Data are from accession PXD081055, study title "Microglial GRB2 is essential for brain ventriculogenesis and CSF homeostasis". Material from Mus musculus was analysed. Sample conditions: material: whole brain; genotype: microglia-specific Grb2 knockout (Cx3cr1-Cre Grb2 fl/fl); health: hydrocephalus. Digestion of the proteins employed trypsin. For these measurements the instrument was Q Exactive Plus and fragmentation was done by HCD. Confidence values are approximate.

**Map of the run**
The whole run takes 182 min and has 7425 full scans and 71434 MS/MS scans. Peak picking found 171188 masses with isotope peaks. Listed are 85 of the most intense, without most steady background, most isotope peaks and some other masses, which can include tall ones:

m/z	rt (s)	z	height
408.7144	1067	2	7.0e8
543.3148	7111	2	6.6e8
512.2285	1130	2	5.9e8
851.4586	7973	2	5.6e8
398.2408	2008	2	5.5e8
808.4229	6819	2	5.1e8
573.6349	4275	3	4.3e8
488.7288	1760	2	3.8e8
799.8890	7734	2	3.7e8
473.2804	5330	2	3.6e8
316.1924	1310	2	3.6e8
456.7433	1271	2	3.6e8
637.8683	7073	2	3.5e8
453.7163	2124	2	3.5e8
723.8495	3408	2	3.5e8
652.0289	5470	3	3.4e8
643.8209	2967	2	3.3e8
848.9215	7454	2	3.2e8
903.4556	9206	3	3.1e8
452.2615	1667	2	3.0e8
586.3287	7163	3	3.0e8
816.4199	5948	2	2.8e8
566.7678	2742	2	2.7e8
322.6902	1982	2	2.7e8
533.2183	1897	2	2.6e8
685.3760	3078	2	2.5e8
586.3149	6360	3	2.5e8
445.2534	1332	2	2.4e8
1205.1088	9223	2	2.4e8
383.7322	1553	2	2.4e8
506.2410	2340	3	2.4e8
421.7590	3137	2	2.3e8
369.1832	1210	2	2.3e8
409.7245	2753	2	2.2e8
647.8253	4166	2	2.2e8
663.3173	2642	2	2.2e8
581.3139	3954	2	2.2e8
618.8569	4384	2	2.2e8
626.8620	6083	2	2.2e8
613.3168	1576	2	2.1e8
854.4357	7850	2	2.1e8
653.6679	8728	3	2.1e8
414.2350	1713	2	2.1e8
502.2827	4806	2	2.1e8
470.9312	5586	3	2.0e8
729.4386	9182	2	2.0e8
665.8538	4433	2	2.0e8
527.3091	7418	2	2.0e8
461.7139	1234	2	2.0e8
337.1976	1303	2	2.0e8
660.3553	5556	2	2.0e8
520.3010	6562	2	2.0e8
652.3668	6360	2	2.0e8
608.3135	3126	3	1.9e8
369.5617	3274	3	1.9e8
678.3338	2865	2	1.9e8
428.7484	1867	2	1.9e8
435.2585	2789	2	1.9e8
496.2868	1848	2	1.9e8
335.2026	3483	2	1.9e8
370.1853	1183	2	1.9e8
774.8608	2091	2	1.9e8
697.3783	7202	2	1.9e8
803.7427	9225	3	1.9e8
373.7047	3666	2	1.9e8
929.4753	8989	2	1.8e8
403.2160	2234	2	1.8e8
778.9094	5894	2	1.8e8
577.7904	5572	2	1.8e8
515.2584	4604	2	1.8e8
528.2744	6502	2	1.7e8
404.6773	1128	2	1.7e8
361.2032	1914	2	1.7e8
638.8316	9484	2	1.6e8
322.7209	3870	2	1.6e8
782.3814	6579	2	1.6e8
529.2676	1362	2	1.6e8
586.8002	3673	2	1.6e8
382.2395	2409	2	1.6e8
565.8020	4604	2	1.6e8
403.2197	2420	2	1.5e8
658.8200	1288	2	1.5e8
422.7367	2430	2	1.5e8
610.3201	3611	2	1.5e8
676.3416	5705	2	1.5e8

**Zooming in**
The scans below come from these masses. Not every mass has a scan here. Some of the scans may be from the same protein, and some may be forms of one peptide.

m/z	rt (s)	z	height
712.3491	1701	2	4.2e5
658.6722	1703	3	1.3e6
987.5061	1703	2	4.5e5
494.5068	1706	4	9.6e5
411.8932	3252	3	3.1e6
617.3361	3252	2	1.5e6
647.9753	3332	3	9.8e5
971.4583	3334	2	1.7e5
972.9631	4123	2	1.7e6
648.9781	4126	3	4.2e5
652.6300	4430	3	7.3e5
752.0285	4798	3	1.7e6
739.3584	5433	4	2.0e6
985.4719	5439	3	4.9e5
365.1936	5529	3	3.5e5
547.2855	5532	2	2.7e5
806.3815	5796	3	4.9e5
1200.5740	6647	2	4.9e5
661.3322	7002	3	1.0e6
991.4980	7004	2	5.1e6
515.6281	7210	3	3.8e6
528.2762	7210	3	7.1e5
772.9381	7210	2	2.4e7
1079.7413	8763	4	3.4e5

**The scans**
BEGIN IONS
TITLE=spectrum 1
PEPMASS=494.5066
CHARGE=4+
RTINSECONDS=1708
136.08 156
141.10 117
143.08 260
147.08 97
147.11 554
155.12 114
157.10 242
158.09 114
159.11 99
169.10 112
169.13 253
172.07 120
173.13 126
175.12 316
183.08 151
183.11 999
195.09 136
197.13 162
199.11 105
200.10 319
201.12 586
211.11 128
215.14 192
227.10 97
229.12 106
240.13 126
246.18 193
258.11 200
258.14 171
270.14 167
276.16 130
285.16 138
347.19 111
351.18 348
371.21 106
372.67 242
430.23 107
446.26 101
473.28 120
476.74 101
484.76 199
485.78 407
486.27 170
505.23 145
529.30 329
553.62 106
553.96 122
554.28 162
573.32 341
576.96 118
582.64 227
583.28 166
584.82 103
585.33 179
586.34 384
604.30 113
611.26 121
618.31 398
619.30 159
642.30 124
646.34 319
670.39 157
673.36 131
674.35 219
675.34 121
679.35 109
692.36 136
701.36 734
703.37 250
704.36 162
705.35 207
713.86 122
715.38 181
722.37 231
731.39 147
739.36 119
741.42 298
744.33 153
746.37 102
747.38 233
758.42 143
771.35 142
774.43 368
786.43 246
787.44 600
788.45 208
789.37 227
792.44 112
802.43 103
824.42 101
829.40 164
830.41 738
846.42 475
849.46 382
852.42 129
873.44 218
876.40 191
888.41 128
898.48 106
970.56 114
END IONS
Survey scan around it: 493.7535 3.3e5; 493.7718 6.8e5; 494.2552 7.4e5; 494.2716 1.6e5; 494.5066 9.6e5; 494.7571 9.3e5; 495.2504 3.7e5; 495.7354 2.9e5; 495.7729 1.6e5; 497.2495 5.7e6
Interpretation: EVSSKEEQSPVKAEVAEK selected as M+1, near certain
Annotation:
ion	m/z
a2	201.12
y1	147.11
y9(2+)	485.78
y7	774.43
y10(2+)	529.30
y6	646.34
y14(2+)	786.43
y13(2+)	722.37
y16(3+)	582.64
b7	789.37
y16(2+)	873.44
y2-18	258.14
b7-18	771.35
y2	276.16
b2-18	211.11
b6-18	642.30
y15(3+) 13C	553.96
y13-17(2+)	713.86
y9	970.56
y3	347.19
y15(3+)	553.62
b2	229.12
y11-17(2+)	584.82
y4	446.26

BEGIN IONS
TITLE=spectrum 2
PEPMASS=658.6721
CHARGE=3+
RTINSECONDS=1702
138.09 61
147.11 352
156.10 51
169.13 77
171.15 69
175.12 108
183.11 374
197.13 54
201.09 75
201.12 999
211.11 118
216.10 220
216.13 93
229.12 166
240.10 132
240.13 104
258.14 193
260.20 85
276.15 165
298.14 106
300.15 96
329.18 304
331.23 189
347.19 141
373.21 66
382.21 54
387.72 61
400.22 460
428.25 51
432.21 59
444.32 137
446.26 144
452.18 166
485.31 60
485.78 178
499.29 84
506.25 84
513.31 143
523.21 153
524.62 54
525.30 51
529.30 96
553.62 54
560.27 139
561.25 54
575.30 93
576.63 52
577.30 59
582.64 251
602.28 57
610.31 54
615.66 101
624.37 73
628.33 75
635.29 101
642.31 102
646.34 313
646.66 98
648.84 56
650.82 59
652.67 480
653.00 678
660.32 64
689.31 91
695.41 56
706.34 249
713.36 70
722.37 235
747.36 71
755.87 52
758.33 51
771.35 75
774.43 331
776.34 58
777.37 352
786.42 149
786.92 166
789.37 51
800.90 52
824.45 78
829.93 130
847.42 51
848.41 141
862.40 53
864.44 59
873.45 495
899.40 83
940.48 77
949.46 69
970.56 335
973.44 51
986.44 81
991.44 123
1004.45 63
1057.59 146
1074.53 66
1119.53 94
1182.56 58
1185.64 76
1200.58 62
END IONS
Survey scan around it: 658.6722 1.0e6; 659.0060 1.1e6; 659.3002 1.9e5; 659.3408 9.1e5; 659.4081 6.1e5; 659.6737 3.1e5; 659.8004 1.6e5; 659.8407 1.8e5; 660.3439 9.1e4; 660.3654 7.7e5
Interpretation: EVSSKEEQSPVKAEVAEK, near certain
Annotation:
ion	m/z
a2	201.12
parent-17(3+)	653.00
y16(2+)	873.45
parent-18(3+)	652.67
y1	147.11
y9	970.56
y7	774.43
y6	646.34
y3-18	329.18
y16(3+)	582.64
y13(2+)	722.37
internal-QS	216.10
y2-18	258.14
y9(2+)	485.78
y14(2+) 13C	786.92
b2	229.12
y2	276.15
y14(2+)	786.42
y10	1057.59
y4	446.26
y3	347.19
y15(2+)	829.93
b2-18	211.11
b3-18	298.14
b6-18	642.31
y17(3+)	615.66
internal-AEV	300.15
y10(2+)	529.30
y5	575.30
internal-SK	216.13
b8-18	899.40
b9-18	986.44
internal-PV-28	169.13
y11	1185.64
b7-18	771.35
internal-AE	201.09
y6-18	628.33
internal-PVKAEV	624.37
y13-18(2+)	713.36
b6	660.32
b9	1004.45
b11	1200.58
y7(2+)	387.72
y16-18(2+)	864.44
internal-SSKE	432.21
b11-18	1182.56
y12-18(2+)	648.84
internal-PV	197.13
y15(3+)	553.62
b14-18(2+)	755.87
y4-18	428.25
b7	789.37

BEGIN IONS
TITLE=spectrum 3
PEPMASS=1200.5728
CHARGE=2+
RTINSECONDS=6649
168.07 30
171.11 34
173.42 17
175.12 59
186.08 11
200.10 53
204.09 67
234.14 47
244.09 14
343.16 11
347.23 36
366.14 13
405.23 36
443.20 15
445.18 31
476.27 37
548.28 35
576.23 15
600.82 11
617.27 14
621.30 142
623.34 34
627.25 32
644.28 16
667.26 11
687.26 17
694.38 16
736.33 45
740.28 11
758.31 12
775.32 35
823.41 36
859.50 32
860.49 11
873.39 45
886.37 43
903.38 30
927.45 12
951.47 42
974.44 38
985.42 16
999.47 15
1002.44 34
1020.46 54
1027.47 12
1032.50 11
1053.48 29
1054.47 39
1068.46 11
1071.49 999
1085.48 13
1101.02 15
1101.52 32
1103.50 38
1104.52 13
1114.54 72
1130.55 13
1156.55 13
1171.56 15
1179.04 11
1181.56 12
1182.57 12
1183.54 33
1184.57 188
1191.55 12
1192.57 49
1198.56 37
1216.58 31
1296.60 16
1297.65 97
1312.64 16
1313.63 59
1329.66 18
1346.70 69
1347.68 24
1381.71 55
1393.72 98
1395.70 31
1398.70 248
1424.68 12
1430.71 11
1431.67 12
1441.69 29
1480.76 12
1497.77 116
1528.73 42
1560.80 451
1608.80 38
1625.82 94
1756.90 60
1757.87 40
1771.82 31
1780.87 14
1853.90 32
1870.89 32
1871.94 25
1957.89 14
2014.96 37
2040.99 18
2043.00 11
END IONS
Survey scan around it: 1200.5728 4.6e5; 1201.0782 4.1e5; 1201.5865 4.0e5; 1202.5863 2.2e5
Interpretation: AQWGSNMQVTLIPTHDSEVMR, near certain
Annotation:
ion	m/z
y9	1071.49
y12	1398.70
y10	1184.57
y5	621.30
y13	1497.77
y11	1297.65
y14	1625.82
y1	175.12
b2	200.10
y7	873.39
y6	736.33
y9-17	1054.47
y8	974.44
y14-17	1608.80
b10	1103.50
y18	2014.96
b11-18	1198.56
y3	405.23
b7	775.32
b9	1002.44
b6-17	627.25
y19(2+) 13C	1101.52
y16	1870.89
y16-17	1853.90
b11	1216.58
internal-WGSN	445.18
b8	903.38
y9-18	1053.48
b12	1329.66
b6	644.28
b9-17	985.42
b12-17	1312.64
y19(2+)	1101.02
y18-17(2+)	999.47
b4	443.20
b20-18(2+)	1104.52
y20-17(2+)	1156.55
b10-18	1085.48
y16-17(2+)	927.45
y13-17	1480.76

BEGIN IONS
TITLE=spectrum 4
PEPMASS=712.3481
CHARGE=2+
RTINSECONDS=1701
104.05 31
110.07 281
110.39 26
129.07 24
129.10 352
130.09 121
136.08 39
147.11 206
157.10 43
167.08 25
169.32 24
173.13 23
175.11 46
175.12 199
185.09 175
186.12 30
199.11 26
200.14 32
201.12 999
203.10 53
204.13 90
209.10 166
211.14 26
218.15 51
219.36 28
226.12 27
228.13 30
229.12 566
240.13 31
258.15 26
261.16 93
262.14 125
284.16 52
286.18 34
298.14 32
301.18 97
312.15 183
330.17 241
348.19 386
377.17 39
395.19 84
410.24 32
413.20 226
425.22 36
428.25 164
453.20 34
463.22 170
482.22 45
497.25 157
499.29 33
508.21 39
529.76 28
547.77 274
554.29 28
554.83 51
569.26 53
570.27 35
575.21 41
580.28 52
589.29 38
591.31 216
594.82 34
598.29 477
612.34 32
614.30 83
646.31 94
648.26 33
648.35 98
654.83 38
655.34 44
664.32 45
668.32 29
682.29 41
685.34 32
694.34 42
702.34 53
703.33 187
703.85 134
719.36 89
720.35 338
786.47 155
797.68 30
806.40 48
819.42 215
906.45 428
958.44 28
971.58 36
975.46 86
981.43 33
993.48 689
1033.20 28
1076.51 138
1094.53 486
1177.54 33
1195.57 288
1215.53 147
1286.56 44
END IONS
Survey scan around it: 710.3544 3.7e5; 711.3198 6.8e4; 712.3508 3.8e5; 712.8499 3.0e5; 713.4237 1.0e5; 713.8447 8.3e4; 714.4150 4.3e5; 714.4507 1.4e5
Interpretation: DLTTSSVEKDSGGK, near certain
Annotation:
ion	m/z
a2	201.12
y10	993.48
b2	229.12
y11	1094.53
y12(2+)	598.29
y9	906.45
y4	348.19
y1-18	129.10
y7	720.35
y12	1195.57
y11(2+)	547.77
b3	330.17
b4-18	413.20
y6	591.31
y8	819.42
y1	147.11
y7-17	703.33
b3-18	312.15
internal-TT-18	185.09
y5	463.22
y10(2+)	497.25
b10	1076.51
y1-17	130.09
y3	261.16
y2	204.13
y7-18	702.34
internal-TT	203.10
internal-TT-28	175.11
internal-TTSS	377.17
y12-18(2+)	589.29
y2-18	186.12

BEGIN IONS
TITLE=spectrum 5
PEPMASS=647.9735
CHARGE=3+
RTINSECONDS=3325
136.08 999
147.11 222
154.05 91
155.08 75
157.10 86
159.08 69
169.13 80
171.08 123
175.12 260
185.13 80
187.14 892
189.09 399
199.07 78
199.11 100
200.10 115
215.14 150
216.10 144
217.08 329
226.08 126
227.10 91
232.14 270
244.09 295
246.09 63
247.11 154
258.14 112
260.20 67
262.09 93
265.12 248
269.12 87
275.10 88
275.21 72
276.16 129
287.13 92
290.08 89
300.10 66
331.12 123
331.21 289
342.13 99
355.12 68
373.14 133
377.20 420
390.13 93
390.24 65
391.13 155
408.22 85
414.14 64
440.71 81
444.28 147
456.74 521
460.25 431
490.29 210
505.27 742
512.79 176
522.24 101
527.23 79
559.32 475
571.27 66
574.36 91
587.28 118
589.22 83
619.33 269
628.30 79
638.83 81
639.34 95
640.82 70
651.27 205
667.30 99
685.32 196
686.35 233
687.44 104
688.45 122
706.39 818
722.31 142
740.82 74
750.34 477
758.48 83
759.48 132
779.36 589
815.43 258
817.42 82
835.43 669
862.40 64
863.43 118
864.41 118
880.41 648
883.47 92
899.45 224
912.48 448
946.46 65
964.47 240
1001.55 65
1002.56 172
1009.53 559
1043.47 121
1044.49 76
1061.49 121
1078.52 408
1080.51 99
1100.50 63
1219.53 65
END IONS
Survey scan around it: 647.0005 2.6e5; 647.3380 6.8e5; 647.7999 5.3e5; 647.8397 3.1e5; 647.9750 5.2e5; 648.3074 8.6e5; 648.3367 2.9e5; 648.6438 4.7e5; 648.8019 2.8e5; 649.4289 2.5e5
Interpretation: TIKTPEDGGYTC[+57.0215]EITEK, near certain
Annotation:
ion	m/z
Imm-Y	136.08
a2	187.14
y7	880.41
y6	779.36
y3	377.20
y5	619.33
b9	899.45
y1	147.11
y4	490.29
internal-TC[+57.0215]E	391.13
b2	215.14
b4	444.28
y2	276.16
y8	1043.47
y2-18	258.14
y8(2+)	522.24
internal-PED	342.13
y7(2+)	440.71
b10-18	1044.49
y13-18(2+)	740.82
y9	1100.50

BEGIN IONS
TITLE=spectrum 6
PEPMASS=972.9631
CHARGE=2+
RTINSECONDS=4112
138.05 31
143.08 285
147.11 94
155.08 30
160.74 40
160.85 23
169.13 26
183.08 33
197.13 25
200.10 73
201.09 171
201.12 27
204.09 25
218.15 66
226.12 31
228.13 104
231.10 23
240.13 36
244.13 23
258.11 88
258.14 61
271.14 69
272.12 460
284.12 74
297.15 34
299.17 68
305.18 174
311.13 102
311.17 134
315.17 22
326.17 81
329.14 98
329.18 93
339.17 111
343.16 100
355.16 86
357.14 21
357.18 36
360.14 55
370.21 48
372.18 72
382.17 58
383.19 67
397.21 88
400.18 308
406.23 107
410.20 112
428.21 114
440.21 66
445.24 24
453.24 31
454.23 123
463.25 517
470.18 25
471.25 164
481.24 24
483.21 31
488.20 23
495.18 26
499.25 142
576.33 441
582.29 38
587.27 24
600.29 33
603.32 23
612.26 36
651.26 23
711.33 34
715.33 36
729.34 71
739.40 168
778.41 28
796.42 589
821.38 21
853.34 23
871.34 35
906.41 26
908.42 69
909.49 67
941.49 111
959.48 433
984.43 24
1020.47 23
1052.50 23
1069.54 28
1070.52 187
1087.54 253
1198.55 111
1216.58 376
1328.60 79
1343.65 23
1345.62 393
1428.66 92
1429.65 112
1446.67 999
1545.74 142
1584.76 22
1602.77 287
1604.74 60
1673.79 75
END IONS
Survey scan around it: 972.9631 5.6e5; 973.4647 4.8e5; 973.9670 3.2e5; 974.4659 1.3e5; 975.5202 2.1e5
Interpretation: AAEAGVTEEQYGYLGTSAK, near certain
Annotation:
ion	m/z
y13	1446.67
y8	796.42
y5	463.25
b3	272.12
y6	576.33
y9	959.48
y12	1345.62
y11	1216.58
b5	400.18
y15	1602.77
b2	143.08
y10	1087.54
y10-17	1070.52
y3	305.18
internal-AE	201.09
y7	739.40
a6	471.25
y14	1545.74
b6	499.25
y13-17	1429.65
y4	406.23
internal-AGV	228.13
b4	343.16
internal-AEAG	329.14
y1	147.11
internal-AGVT	329.18
y13-18	1428.66
internal-EQ	258.11
y12-17	1328.60
y16	1673.79
a5	372.18
b8	729.34
y2	218.15
internal-GVT	258.14
b5-18	382.17
internal-TEE	360.14
b7-18	582.29
internal-GVT-18	240.13
y13-17(2+)	715.33
internal-EAGV	357.18
b8-18	711.33
b7	600.29
internal-AE-18	183.08
y10-18	1069.54
y8-18	778.41
y2-17	201.12
y5-18	445.24
b6-18	481.24
a3	244.13
internal-TE	231.10
internal-TEEQ	488.20
a4	315.17
y15-18	1584.76

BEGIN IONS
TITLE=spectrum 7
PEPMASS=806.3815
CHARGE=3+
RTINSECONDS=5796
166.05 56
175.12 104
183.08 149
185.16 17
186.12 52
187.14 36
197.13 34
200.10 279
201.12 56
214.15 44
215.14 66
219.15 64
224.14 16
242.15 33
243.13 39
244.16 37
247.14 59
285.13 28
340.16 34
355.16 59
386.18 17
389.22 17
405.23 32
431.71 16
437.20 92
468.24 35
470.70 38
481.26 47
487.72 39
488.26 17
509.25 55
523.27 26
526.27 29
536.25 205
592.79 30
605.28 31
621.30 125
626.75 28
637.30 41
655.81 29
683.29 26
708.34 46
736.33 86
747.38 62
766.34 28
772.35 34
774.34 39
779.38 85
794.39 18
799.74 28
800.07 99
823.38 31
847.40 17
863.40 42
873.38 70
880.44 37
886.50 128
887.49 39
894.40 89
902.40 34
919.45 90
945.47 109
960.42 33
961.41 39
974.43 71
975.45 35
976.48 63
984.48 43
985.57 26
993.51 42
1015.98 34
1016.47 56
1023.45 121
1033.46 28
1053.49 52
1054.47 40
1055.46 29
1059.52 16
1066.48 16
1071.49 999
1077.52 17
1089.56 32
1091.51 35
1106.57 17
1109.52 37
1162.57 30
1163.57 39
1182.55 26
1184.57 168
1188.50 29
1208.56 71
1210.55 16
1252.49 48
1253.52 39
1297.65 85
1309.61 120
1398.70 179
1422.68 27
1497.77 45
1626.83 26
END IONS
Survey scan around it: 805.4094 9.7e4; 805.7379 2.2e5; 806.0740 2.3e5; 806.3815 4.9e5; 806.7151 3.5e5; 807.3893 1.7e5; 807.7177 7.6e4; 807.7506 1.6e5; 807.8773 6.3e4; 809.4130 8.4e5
Against scan 3, this peptide measures about 16.99 Da heavier. Shared peaks include scan 3's y6, y7, y8, y9, y10, y11, y12 and y13. Shifted by that mass, divided by the ion's charge: that scan's y19(2+) to 1109.52.
Interpretation: AQWGSN[+0.9840]M[+15.9949]QVTLIPTHDSEVMR, toss-up / AQWGSNM[+15.9949]Q[+0.9840]VTLIPTHDSEVMR, long shot / AQWGSNM[+15.9949]QVTLIPTHDSEVMR selected as M+1, long shot
Annotation, assuming the first:
ion	m/z
y9	1071.49
b2	200.10
y9(2+)	536.25
y12	1398.70
y10	1184.57
b2-17	183.08
y5	621.30
y1	175.12
y7(2+)	437.20
y6	736.33
y11	1297.65
y8	974.43
y7	873.38
internal-TL	215.14
internal-VT	201.12
y18(2+)	1016.47
y9-18	1053.49
y13	1497.77
y18-64(2+)	984.48
y8(2+)	487.72
y19(2+)	1109.52
internal-TL-28	187.14
internal-TL-18	197.13
y3	405.23
y10(2+)	592.79
b3	386.18
y19-64(2+)	1077.52

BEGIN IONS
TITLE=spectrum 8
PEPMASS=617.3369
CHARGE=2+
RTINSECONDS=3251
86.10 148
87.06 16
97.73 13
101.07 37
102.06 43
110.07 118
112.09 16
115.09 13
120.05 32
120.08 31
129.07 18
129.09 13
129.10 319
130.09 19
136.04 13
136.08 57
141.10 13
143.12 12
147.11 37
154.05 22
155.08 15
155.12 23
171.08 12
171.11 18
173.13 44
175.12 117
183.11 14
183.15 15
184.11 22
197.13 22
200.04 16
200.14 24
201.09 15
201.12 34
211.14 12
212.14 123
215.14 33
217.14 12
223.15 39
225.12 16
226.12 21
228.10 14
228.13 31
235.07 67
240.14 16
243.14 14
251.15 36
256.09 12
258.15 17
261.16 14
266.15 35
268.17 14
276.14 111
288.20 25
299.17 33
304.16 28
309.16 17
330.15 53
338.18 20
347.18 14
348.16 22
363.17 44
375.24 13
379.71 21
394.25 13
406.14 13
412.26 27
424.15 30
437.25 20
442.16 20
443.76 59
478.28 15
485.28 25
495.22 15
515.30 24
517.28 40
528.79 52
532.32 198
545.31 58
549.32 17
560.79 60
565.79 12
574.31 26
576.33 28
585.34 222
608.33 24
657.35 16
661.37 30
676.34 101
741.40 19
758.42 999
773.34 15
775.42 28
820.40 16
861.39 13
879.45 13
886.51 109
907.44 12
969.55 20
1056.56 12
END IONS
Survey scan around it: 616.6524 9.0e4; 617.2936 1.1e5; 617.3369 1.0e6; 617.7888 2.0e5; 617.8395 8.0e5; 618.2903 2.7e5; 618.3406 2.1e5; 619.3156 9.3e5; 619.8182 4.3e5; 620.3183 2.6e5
Interpretation: LSM[+15.9949]KPEPLFR, near certain
Annotation:
ion	m/z
y6	758.42
parent-64(2+)	585.34
y4	532.32
Imm-L/I	86.10
y1	175.12
internal-M[+15.9949]K	276.14
y7	886.51
internal-SM[+15.9949]	235.07
y9(2+)	560.79
y7(2+)	443.76
b3-18	330.15
y9-64(2+)	528.79
a2	173.13
internal-SM[+15.9949]K	363.17
Imm-E	102.06
y8(2+)	517.28
b2	201.12
Imm-F	120.08
y8-64(2+)	485.28
parent-18(2+)	608.33
y4-17	515.30
b3	348.16
y6(2+)	379.71
y8-64	969.55
y6-17	741.40
Imm-R-17	112.09
internal-PL-28	183.15
b2-18	183.11
internal-LF	261.16
internal-PL	211.14

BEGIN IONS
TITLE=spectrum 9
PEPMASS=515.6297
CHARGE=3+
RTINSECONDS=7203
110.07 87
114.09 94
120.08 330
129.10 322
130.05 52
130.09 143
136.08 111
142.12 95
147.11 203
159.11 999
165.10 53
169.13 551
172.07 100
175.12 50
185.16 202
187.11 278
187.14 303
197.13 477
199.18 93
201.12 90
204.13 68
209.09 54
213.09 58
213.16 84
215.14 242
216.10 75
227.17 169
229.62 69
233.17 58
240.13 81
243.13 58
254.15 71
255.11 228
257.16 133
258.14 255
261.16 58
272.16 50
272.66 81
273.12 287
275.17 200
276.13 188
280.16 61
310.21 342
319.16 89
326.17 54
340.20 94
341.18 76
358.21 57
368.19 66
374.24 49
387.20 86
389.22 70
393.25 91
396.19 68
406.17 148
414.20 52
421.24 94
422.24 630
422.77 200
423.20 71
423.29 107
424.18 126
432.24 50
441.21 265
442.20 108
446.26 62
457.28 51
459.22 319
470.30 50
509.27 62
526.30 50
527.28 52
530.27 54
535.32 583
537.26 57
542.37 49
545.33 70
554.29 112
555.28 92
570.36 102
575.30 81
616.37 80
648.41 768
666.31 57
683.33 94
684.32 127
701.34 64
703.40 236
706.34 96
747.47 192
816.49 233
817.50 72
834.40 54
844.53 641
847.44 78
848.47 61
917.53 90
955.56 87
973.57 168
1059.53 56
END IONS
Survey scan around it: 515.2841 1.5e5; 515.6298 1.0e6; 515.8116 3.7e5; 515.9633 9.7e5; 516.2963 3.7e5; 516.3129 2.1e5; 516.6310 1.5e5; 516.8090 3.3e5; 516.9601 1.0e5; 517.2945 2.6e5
Interpretation: SVGNTIEPVILFQK, near certain
Annotation:
ion	m/z
a2	159.11
y5	648.41
y7	844.53
y3	422.24
y4	535.32
internal-PV-28	169.13
internal-PV	197.13
internal-PVI	310.21
Imm-F	120.08
y1-18	129.10
b5	459.22
internal-TI-28	187.14
internal-GNT	273.12
b2	187.11
b5-18	441.21
y2-17	258.14
internal-TI	215.14
internal-GNT-18	255.11
y1	147.11
internal-VI-28	185.16
y7(2+)	422.77
y2	275.17
y6	747.47
internal-FQ	276.13
internal-IL	227.17
y8	973.57
y1-17	130.09
y2-18	257.16
b7-17	684.32
b6-18	554.29
b5-17	442.20
internal-PVIL	423.29
internal-PVILF	570.36
internal-GN	172.07
b7-18	683.33
internal-IL-28	199.18
b6-17	555.28
y8-18	955.56
internal-VI	213.16
internal-NT	216.10
internal-LFQ	389.22
b7	701.34
internal-IE	243.13
internal-LF	261.16
internal-LF-28	233.17
internal-EPV	326.17
y6(2+)	374.24
Looks chimeric with: IKDLLQQMEEGLK, 3+, precursor 515.62. Ions: y4 446.26, b4 470.30, y5 575.30, y6 706.34, y7 834.40

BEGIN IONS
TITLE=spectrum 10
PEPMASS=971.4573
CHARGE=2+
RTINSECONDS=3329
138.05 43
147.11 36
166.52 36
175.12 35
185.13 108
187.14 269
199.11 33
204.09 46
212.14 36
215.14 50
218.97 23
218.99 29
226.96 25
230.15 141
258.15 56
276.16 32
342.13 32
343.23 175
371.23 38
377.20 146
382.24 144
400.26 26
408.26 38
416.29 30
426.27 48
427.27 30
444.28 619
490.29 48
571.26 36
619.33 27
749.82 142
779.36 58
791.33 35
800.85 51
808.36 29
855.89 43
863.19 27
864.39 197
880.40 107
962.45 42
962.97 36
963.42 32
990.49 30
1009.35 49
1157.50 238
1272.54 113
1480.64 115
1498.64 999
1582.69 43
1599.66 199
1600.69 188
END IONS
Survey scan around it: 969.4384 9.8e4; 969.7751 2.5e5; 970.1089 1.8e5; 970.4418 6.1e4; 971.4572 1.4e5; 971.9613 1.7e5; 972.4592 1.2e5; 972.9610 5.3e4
The same neutral mass as scan 5, in a different charge state and at about the same time. Recurring here: scan 5's b4, y1, y2, y3, y4, y5, y6 and y7.
Interpretation: TIKTPEDGGYTC[+57.0215]EITEK, near certain
Annotation:
ion	m/z
y13	1498.64
b4	444.28
a2	187.14
y10	1157.50
y15(2+)	864.39
b3	343.23
y3	377.20
y13(2+)	749.82
internal-KT	230.15
y13-18	1480.64
y11	1272.54
y7	880.40
y6	779.36
y2-18	258.15
b2	215.14
y4	490.29
b4-18	426.27
y15-17(2+)	855.89
parent-18(2+)	962.45
internal-KT-18	212.14
y1	147.11
y14-18(2+)	791.33
internal-TP	199.11
y2	276.16
internal-PED	342.13
a4	416.29
y5	619.33

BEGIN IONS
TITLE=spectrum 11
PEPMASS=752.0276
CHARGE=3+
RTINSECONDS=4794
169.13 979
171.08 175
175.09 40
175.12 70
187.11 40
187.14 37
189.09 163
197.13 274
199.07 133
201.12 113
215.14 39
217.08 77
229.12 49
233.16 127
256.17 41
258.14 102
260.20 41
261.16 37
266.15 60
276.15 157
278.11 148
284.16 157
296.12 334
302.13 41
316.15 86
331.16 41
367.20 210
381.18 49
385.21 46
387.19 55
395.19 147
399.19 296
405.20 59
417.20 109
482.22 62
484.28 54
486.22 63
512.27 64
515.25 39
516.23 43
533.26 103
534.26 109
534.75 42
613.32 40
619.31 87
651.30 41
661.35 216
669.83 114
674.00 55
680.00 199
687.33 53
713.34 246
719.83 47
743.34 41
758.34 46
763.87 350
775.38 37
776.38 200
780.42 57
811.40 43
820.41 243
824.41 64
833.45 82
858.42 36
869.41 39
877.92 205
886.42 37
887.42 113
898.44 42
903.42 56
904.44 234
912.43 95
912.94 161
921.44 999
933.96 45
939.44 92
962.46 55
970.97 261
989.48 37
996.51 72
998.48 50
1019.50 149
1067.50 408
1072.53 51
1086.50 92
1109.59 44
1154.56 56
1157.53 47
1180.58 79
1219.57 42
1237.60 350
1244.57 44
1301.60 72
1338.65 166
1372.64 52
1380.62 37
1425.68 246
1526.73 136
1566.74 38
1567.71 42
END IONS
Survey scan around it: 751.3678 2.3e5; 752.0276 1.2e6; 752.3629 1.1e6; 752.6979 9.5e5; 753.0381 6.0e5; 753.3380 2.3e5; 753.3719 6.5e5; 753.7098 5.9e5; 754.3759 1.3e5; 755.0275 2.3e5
Interpretation: ESPVSDLTSTGLYQDKQEEK, near certain
Annotation:
ion	m/z
y16(2+)	921.44
internal-PV-28	169.13
y8	1067.50
y13(2+)	763.87
y10	1237.60
b3-18	296.12
internal-PVSD	399.19
internal-PV	197.13
y17(2+)	970.97
y12(2+)	713.34
y12	1425.68
y14(2+)	820.41
y7	904.44
y5	661.35
y15(2+)	877.92
y6	776.38
y18(3+)	680.00
y11	1338.65
a2	189.09
y16-18(2+) 13C	912.94
internal-SPV	284.16
y2	276.15
y18(2+)	1019.50
b4-18	395.19
y13	1526.73
b2-18	199.07
y11(2+)	669.83
y7-17	887.42
internal-DL-28	201.12
internal-SDLT	417.20
y8(2+)	534.26
y4	533.26
y2-18	258.14
y16-18(2+)	912.43
y10(2+)	619.31
internal-SDL	316.15
y9	1180.58
b2	217.08
internal-PVSDL	512.27
b5-18	482.22
internal-SPV-18	266.15
y3	405.20
y17-17(2+)	962.46
y3-18	387.19
internal-DL	229.12
y4-17	516.23
internal-VSD	302.13
internal-VS	187.11
internal-PVSDLT	613.32
y15-17(2+)	869.41
y4-18	515.25
internal-LT	215.14
y7-18	886.42
internal-LT-28	187.14

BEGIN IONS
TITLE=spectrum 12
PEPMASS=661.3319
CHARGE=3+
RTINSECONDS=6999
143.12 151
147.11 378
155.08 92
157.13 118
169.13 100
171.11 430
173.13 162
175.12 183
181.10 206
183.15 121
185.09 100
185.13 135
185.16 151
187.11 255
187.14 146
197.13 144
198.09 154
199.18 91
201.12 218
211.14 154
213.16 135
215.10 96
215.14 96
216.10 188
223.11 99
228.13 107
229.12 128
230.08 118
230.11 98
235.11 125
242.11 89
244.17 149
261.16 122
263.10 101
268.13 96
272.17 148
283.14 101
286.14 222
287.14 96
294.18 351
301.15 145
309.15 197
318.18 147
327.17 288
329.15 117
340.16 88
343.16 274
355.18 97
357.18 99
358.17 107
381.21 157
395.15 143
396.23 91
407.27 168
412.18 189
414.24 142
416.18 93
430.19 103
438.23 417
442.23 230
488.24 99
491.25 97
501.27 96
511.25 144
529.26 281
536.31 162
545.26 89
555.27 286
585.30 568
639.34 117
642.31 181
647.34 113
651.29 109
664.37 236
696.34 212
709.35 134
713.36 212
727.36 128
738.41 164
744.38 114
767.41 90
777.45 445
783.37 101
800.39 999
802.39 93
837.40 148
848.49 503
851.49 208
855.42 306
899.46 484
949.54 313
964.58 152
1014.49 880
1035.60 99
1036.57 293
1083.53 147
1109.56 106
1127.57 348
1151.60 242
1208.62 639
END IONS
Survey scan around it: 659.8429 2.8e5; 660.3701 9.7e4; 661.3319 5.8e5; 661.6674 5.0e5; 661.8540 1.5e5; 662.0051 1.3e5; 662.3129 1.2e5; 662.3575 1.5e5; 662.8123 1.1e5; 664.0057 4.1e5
Interpretation: LGGDVSPTQIDVSQFGSFK, near certain
Annotation:
ion	m/z
y7	800.39
y9	1014.49
y5	585.30
y8	899.46
b2	171.11
y4	438.23
y1	147.11
y2	294.18
y10	1127.57
b9	855.42
internal-PTQ	327.17
internal-PTQID	555.27
b6	529.26
b4	343.16
internal-VS	187.11
b5	442.23
internal-SPT	286.14
internal-ID-28	201.12
y6-17	696.34
y6	713.36
internal-PTQ-18	309.15
internal-SQ	216.10
y3	381.21
internal-SQ-18	198.09
a2	143.12
b9-18	837.40
b11	1083.53
b6-18	511.25
b8-18	709.35
b8	727.36
internal-ID	229.12
internal-SF	235.11
internal-GGD	230.08
internal-GGDV	329.15
b3	228.13
y10-18	1109.56
internal-DVSQ	430.19
y7-17	783.37
internal-SP	185.09
internal-QID	357.18
internal-TQ	230.11
a6	501.27
internal-SPT-18	268.13
internal-DV	215.10

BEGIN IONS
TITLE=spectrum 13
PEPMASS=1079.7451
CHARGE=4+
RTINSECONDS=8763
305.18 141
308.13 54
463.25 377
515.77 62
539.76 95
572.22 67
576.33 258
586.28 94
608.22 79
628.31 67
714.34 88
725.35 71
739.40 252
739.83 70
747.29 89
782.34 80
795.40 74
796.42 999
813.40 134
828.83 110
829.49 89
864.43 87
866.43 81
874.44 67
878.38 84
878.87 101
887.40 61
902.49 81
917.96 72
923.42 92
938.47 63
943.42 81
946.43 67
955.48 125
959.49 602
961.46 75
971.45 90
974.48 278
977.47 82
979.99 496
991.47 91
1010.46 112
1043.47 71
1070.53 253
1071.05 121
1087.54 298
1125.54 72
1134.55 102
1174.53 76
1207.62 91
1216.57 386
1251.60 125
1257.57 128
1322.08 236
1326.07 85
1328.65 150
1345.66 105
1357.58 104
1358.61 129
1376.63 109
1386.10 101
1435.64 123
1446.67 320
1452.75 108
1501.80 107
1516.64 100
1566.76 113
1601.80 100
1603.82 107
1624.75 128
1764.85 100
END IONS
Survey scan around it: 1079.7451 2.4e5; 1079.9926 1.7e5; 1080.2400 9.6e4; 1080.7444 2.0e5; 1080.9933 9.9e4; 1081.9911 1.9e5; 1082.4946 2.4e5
Interpretation: EEGYEPDKTEAEDYVMAVADKAAEAGVTEEQYGYLGTSAK selected as M+1, very likely
Annotation:
ion	m/z
y8	796.42
y9	959.49
y11	1216.57
y5	463.25
y13	1446.67
y10	1087.54
y6	576.33
y10-17	1070.53
y7	739.40
y3	305.18
y31-18(2+)	1624.75
b14(2+)	828.83
b15(2+) 13C	878.87
b13(2+)	747.29
b15(2+)	878.38
b5	608.22

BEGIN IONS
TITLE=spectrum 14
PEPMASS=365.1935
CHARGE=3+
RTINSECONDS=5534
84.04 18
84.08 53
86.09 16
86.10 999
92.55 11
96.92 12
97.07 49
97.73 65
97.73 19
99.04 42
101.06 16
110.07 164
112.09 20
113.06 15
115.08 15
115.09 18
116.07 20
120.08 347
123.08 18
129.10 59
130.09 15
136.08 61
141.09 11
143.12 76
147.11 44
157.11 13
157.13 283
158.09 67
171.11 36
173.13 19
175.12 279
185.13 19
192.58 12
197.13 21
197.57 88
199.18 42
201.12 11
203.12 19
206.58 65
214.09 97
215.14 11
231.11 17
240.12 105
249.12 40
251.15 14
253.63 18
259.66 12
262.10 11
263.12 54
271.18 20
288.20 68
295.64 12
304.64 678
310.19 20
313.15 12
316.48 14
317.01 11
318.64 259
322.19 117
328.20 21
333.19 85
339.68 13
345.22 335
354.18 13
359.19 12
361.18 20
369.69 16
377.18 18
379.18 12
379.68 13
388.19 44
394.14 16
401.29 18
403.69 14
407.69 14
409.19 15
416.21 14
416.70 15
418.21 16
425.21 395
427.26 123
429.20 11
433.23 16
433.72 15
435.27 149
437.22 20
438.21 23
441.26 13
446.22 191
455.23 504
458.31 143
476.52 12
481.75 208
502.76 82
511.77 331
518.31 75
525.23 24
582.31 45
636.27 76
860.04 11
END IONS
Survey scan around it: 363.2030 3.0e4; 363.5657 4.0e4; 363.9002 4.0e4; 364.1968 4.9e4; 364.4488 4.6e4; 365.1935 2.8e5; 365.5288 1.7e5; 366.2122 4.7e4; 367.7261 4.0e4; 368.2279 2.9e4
Interpretation: AIGNIELGIR plus a calcium ion in place of two protons (+37.947 Da), site not determined, very likely
Annotation:
ion	m/z
Imm-L/I	86.10
y5-17(2+)	304.64
y8(2+)	455.23
y3	345.22
y9(2+)	511.77
a2	157.13
y1	175.12
y8-18(2+)	446.22
y4	458.31
y9-18(2+)	502.76
internal-IG-28	143.12
b6	636.27
y2	288.20
y1-17	158.09
internal-IG	171.11
y3-17	328.20
Imm-R-17	112.09
y2-17	271.18
y6-17(2+)	361.18
b2	185.13
y7-17(2+)	418.21
y6(2+)	369.69
y1-18	157.11
y5(2+)	313.15
parent-18(3+)	359.19

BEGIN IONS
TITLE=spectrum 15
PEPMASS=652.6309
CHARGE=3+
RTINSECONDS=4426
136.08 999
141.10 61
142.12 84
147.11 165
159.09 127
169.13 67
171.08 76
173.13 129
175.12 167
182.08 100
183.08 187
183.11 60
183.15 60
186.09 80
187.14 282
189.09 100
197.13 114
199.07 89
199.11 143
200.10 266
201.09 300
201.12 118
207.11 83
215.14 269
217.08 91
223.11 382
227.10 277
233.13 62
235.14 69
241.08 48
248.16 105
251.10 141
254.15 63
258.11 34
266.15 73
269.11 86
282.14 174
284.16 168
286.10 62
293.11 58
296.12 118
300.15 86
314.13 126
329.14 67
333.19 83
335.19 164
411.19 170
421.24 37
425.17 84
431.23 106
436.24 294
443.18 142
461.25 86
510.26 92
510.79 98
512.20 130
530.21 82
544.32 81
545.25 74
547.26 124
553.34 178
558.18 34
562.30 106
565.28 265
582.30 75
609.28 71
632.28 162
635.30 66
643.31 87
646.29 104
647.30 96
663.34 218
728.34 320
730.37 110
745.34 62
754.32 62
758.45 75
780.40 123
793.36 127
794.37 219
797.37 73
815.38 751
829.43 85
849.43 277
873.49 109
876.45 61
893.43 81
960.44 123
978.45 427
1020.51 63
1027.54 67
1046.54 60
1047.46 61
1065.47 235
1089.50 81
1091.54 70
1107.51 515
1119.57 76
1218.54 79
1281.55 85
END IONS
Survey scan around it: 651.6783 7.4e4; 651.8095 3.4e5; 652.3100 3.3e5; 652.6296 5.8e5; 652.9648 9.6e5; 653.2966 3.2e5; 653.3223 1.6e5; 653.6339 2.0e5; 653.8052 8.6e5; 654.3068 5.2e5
Interpretation: ITSFPESESYSYETSTK, near certain
Annotation:
ion	m/z
Imm-Y	136.08
y7	815.38
y6	728.34
y4	436.24
a2	187.14
b2	215.14
y5	565.28
y9	1065.47
b3-18	284.16
y1	147.11
y3	335.19
internal-PESE	443.18
y3-18(2+)	159.09
internal-PES	314.13
b9-18	960.44
internal-PES-18	296.12
b2-18	197.13
b4-18	431.23
y2	248.16
y11	1281.55
internal-PESES	530.21
y7-18	797.37
y13(2+)	754.32
y9-18	1047.46

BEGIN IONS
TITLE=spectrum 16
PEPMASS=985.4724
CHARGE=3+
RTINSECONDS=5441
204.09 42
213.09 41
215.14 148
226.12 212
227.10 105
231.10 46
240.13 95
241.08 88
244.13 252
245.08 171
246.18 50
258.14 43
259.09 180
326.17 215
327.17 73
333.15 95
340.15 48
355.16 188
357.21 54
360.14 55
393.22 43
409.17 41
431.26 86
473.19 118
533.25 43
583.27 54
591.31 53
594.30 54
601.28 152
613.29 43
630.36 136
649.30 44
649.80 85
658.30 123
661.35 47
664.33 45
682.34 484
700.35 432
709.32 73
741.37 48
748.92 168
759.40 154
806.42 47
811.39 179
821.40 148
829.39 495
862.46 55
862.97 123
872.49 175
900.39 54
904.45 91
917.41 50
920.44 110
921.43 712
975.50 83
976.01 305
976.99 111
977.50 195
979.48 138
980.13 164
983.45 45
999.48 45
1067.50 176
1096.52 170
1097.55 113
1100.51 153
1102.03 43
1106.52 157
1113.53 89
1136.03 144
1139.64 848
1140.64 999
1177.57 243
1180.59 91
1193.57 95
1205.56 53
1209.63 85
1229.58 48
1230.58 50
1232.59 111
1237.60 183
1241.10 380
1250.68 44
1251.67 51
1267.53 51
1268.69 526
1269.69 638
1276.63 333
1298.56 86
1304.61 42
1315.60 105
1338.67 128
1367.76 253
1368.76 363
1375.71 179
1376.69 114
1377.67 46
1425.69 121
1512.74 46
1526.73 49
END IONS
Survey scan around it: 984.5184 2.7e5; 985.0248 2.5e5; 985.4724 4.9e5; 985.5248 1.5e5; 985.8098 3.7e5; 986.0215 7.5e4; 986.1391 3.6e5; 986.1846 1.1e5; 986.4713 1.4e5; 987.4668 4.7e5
Against scan 11, the neutral mass is about 700.33 Da heavier. Shared peaks include scan 11's y4, y5, y7, y8, y9, y10, y12 and y13. Moved by the same mass: that scan's b2 to 917.41 (b8 here).
Interpretation: QGFPDRESPVSDLTSTGLYQDKQEEK, near certain
Annotation:
ion	m/z
y10	1237.60
y8	1067.50
b10-17	1096.52
parent-18(3+)	979.48
b12(2+)	658.30
y12	1425.69
b12	1315.60
b3	333.15
y7	904.45
y9	1180.59
b10	1113.53
b12-17	1298.56
b8-17	900.39
b8	917.41
y13	1526.73
y5	661.35
b12-18(2+)	649.30
y4	533.25
y2-18	258.14
Looks chimeric with: EDLDKVEPAVIEAQNAVK, 2+, precursor 984.52. Ions: b2 245.08, y2 246.18, y4 431.26, b4 473.19, b5 601.28, y6 630.36, b6 700.35, y7 759.40, b7 829.39, y8 872.49, y11 1139.64, b11 1209.63, y12 1268.69, b12 1338.67, y13 1367.76

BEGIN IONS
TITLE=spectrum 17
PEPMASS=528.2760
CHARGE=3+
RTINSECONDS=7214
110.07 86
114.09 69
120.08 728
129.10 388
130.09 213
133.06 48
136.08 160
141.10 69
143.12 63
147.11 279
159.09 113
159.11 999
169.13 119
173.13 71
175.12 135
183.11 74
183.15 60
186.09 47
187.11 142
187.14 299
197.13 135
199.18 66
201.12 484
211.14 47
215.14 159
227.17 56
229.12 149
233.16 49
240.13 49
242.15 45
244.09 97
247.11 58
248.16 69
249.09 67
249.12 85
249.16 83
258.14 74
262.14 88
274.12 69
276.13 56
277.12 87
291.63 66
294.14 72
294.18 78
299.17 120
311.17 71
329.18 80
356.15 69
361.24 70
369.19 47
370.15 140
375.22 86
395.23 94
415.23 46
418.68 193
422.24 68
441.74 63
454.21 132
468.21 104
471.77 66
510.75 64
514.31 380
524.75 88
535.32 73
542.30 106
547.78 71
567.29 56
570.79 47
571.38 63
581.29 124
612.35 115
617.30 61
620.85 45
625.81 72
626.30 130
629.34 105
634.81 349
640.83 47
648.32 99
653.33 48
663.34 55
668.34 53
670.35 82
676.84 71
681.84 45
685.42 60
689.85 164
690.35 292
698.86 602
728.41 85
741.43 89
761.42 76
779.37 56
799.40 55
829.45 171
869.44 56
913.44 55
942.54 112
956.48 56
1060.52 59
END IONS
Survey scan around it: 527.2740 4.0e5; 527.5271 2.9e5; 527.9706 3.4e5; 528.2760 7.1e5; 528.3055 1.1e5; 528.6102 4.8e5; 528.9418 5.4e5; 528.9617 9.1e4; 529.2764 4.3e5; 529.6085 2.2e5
Interpretation: SVGNTIEPVILFQK plus a calcium ion in place of two protons (+37.947 Da), site not determined, toss-up
Annotation:
ion	m/z
a2	159.11
Imm-F	120.08
y12(2+)	698.86
y1-18	129.10
y12-17(2+)	690.35
y1	147.11
y1-17	130.09
y12-18(2+)	689.85
b2	187.11
y11(2+)	670.35
internal-NTI	329.18
y2-17	258.14
y4	535.32
internal-NTI-18	311.17
y3	422.24

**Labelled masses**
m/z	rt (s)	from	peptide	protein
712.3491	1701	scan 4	DLTTSSVEKDSGGK	Map1b
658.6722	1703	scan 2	EVSSKEEQSPVKAEVAEK	Map1b
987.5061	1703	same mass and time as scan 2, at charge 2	EVSSKEEQSPVKAEVAEK	Map1b
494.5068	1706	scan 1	EVSSKEEQSPVKAEVAEK selected as M+1	Map1b
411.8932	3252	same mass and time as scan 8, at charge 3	LSM[+15.9949]KPEPLFR	Map1b
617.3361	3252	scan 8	LSM[+15.9949]KPEPLFR	Map1b
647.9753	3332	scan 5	TIKTPEDGGYTC[+57.0215]EITEK	Map1b
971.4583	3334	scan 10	TIKTPEDGGYTC[+57.0215]EITEK	Map1b
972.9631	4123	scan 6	AAEAGVTEEQYGYLGTSAK	Map1b
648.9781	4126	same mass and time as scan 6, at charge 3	AAEAGVTEEQYGYLGTSAK	Map1b
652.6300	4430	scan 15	ITSFPESESYSYETSTK	Map1b
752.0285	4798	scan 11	ESPVSDLTSTGLYQDKQEEK	Map1b
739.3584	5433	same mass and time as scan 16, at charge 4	QGFPDRESPVSDLTSTGLYQDKQEEK	Map1b
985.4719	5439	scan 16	QGFPDRESPVSDLTSTGLYQDKQEEK	Map1b
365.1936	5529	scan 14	AIGNIELGIR, carrying a calcium ion in place of two protons (+37.947 Da) at an undetermined site	Map1b
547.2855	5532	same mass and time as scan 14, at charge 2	AIGNIELGIR and a calcium ion in place of two protons (+37.947 Da), position not fixed by the fragments	Map1b
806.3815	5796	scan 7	AQWGSN[+0.9840]M[+15.9949]QVTLIPTHDSEVMR (modification uncertain)	Map1b
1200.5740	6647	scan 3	AQWGSNMQVTLIPTHDSEVMR	Map1b
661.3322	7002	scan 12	LGGDVSPTQIDVSQFGSFK	Map1b
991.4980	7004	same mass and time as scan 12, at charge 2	LGGDVSPTQIDVSQFGSFK	Map1b
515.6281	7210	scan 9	SVGNTIEPVILFQK	Map1b
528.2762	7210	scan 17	SVGNTIEPVILFQK plus a calcium ion in place of two protons (+37.947 Da), site not determined (only a guess)	Map1b, if the peptide is right
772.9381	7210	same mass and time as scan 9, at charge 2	SVGNTIEPVILFQK	Map1b
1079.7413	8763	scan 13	EEGYEPDKTEAEDYVMAVADKAAEAGVTEEQYGYLGTSAK selected as M+1	Map1b

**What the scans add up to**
- Scans 1, 2, 3, 4, 5, 6, 7, 8, 9, 10, 11, 12, 13, 14, 15 and 16: 13 peptides of Microtubule-associated protein 1B (Map1b, P14873). These scans cover residues 55-64, 391-414, 606-623, 1028-1067, 1431-1456, 1492-1510, 1846-1859, 1925-1941, 2010-2026 and 2406-2426 of its 2464 residues. Scan 17 may belong here too.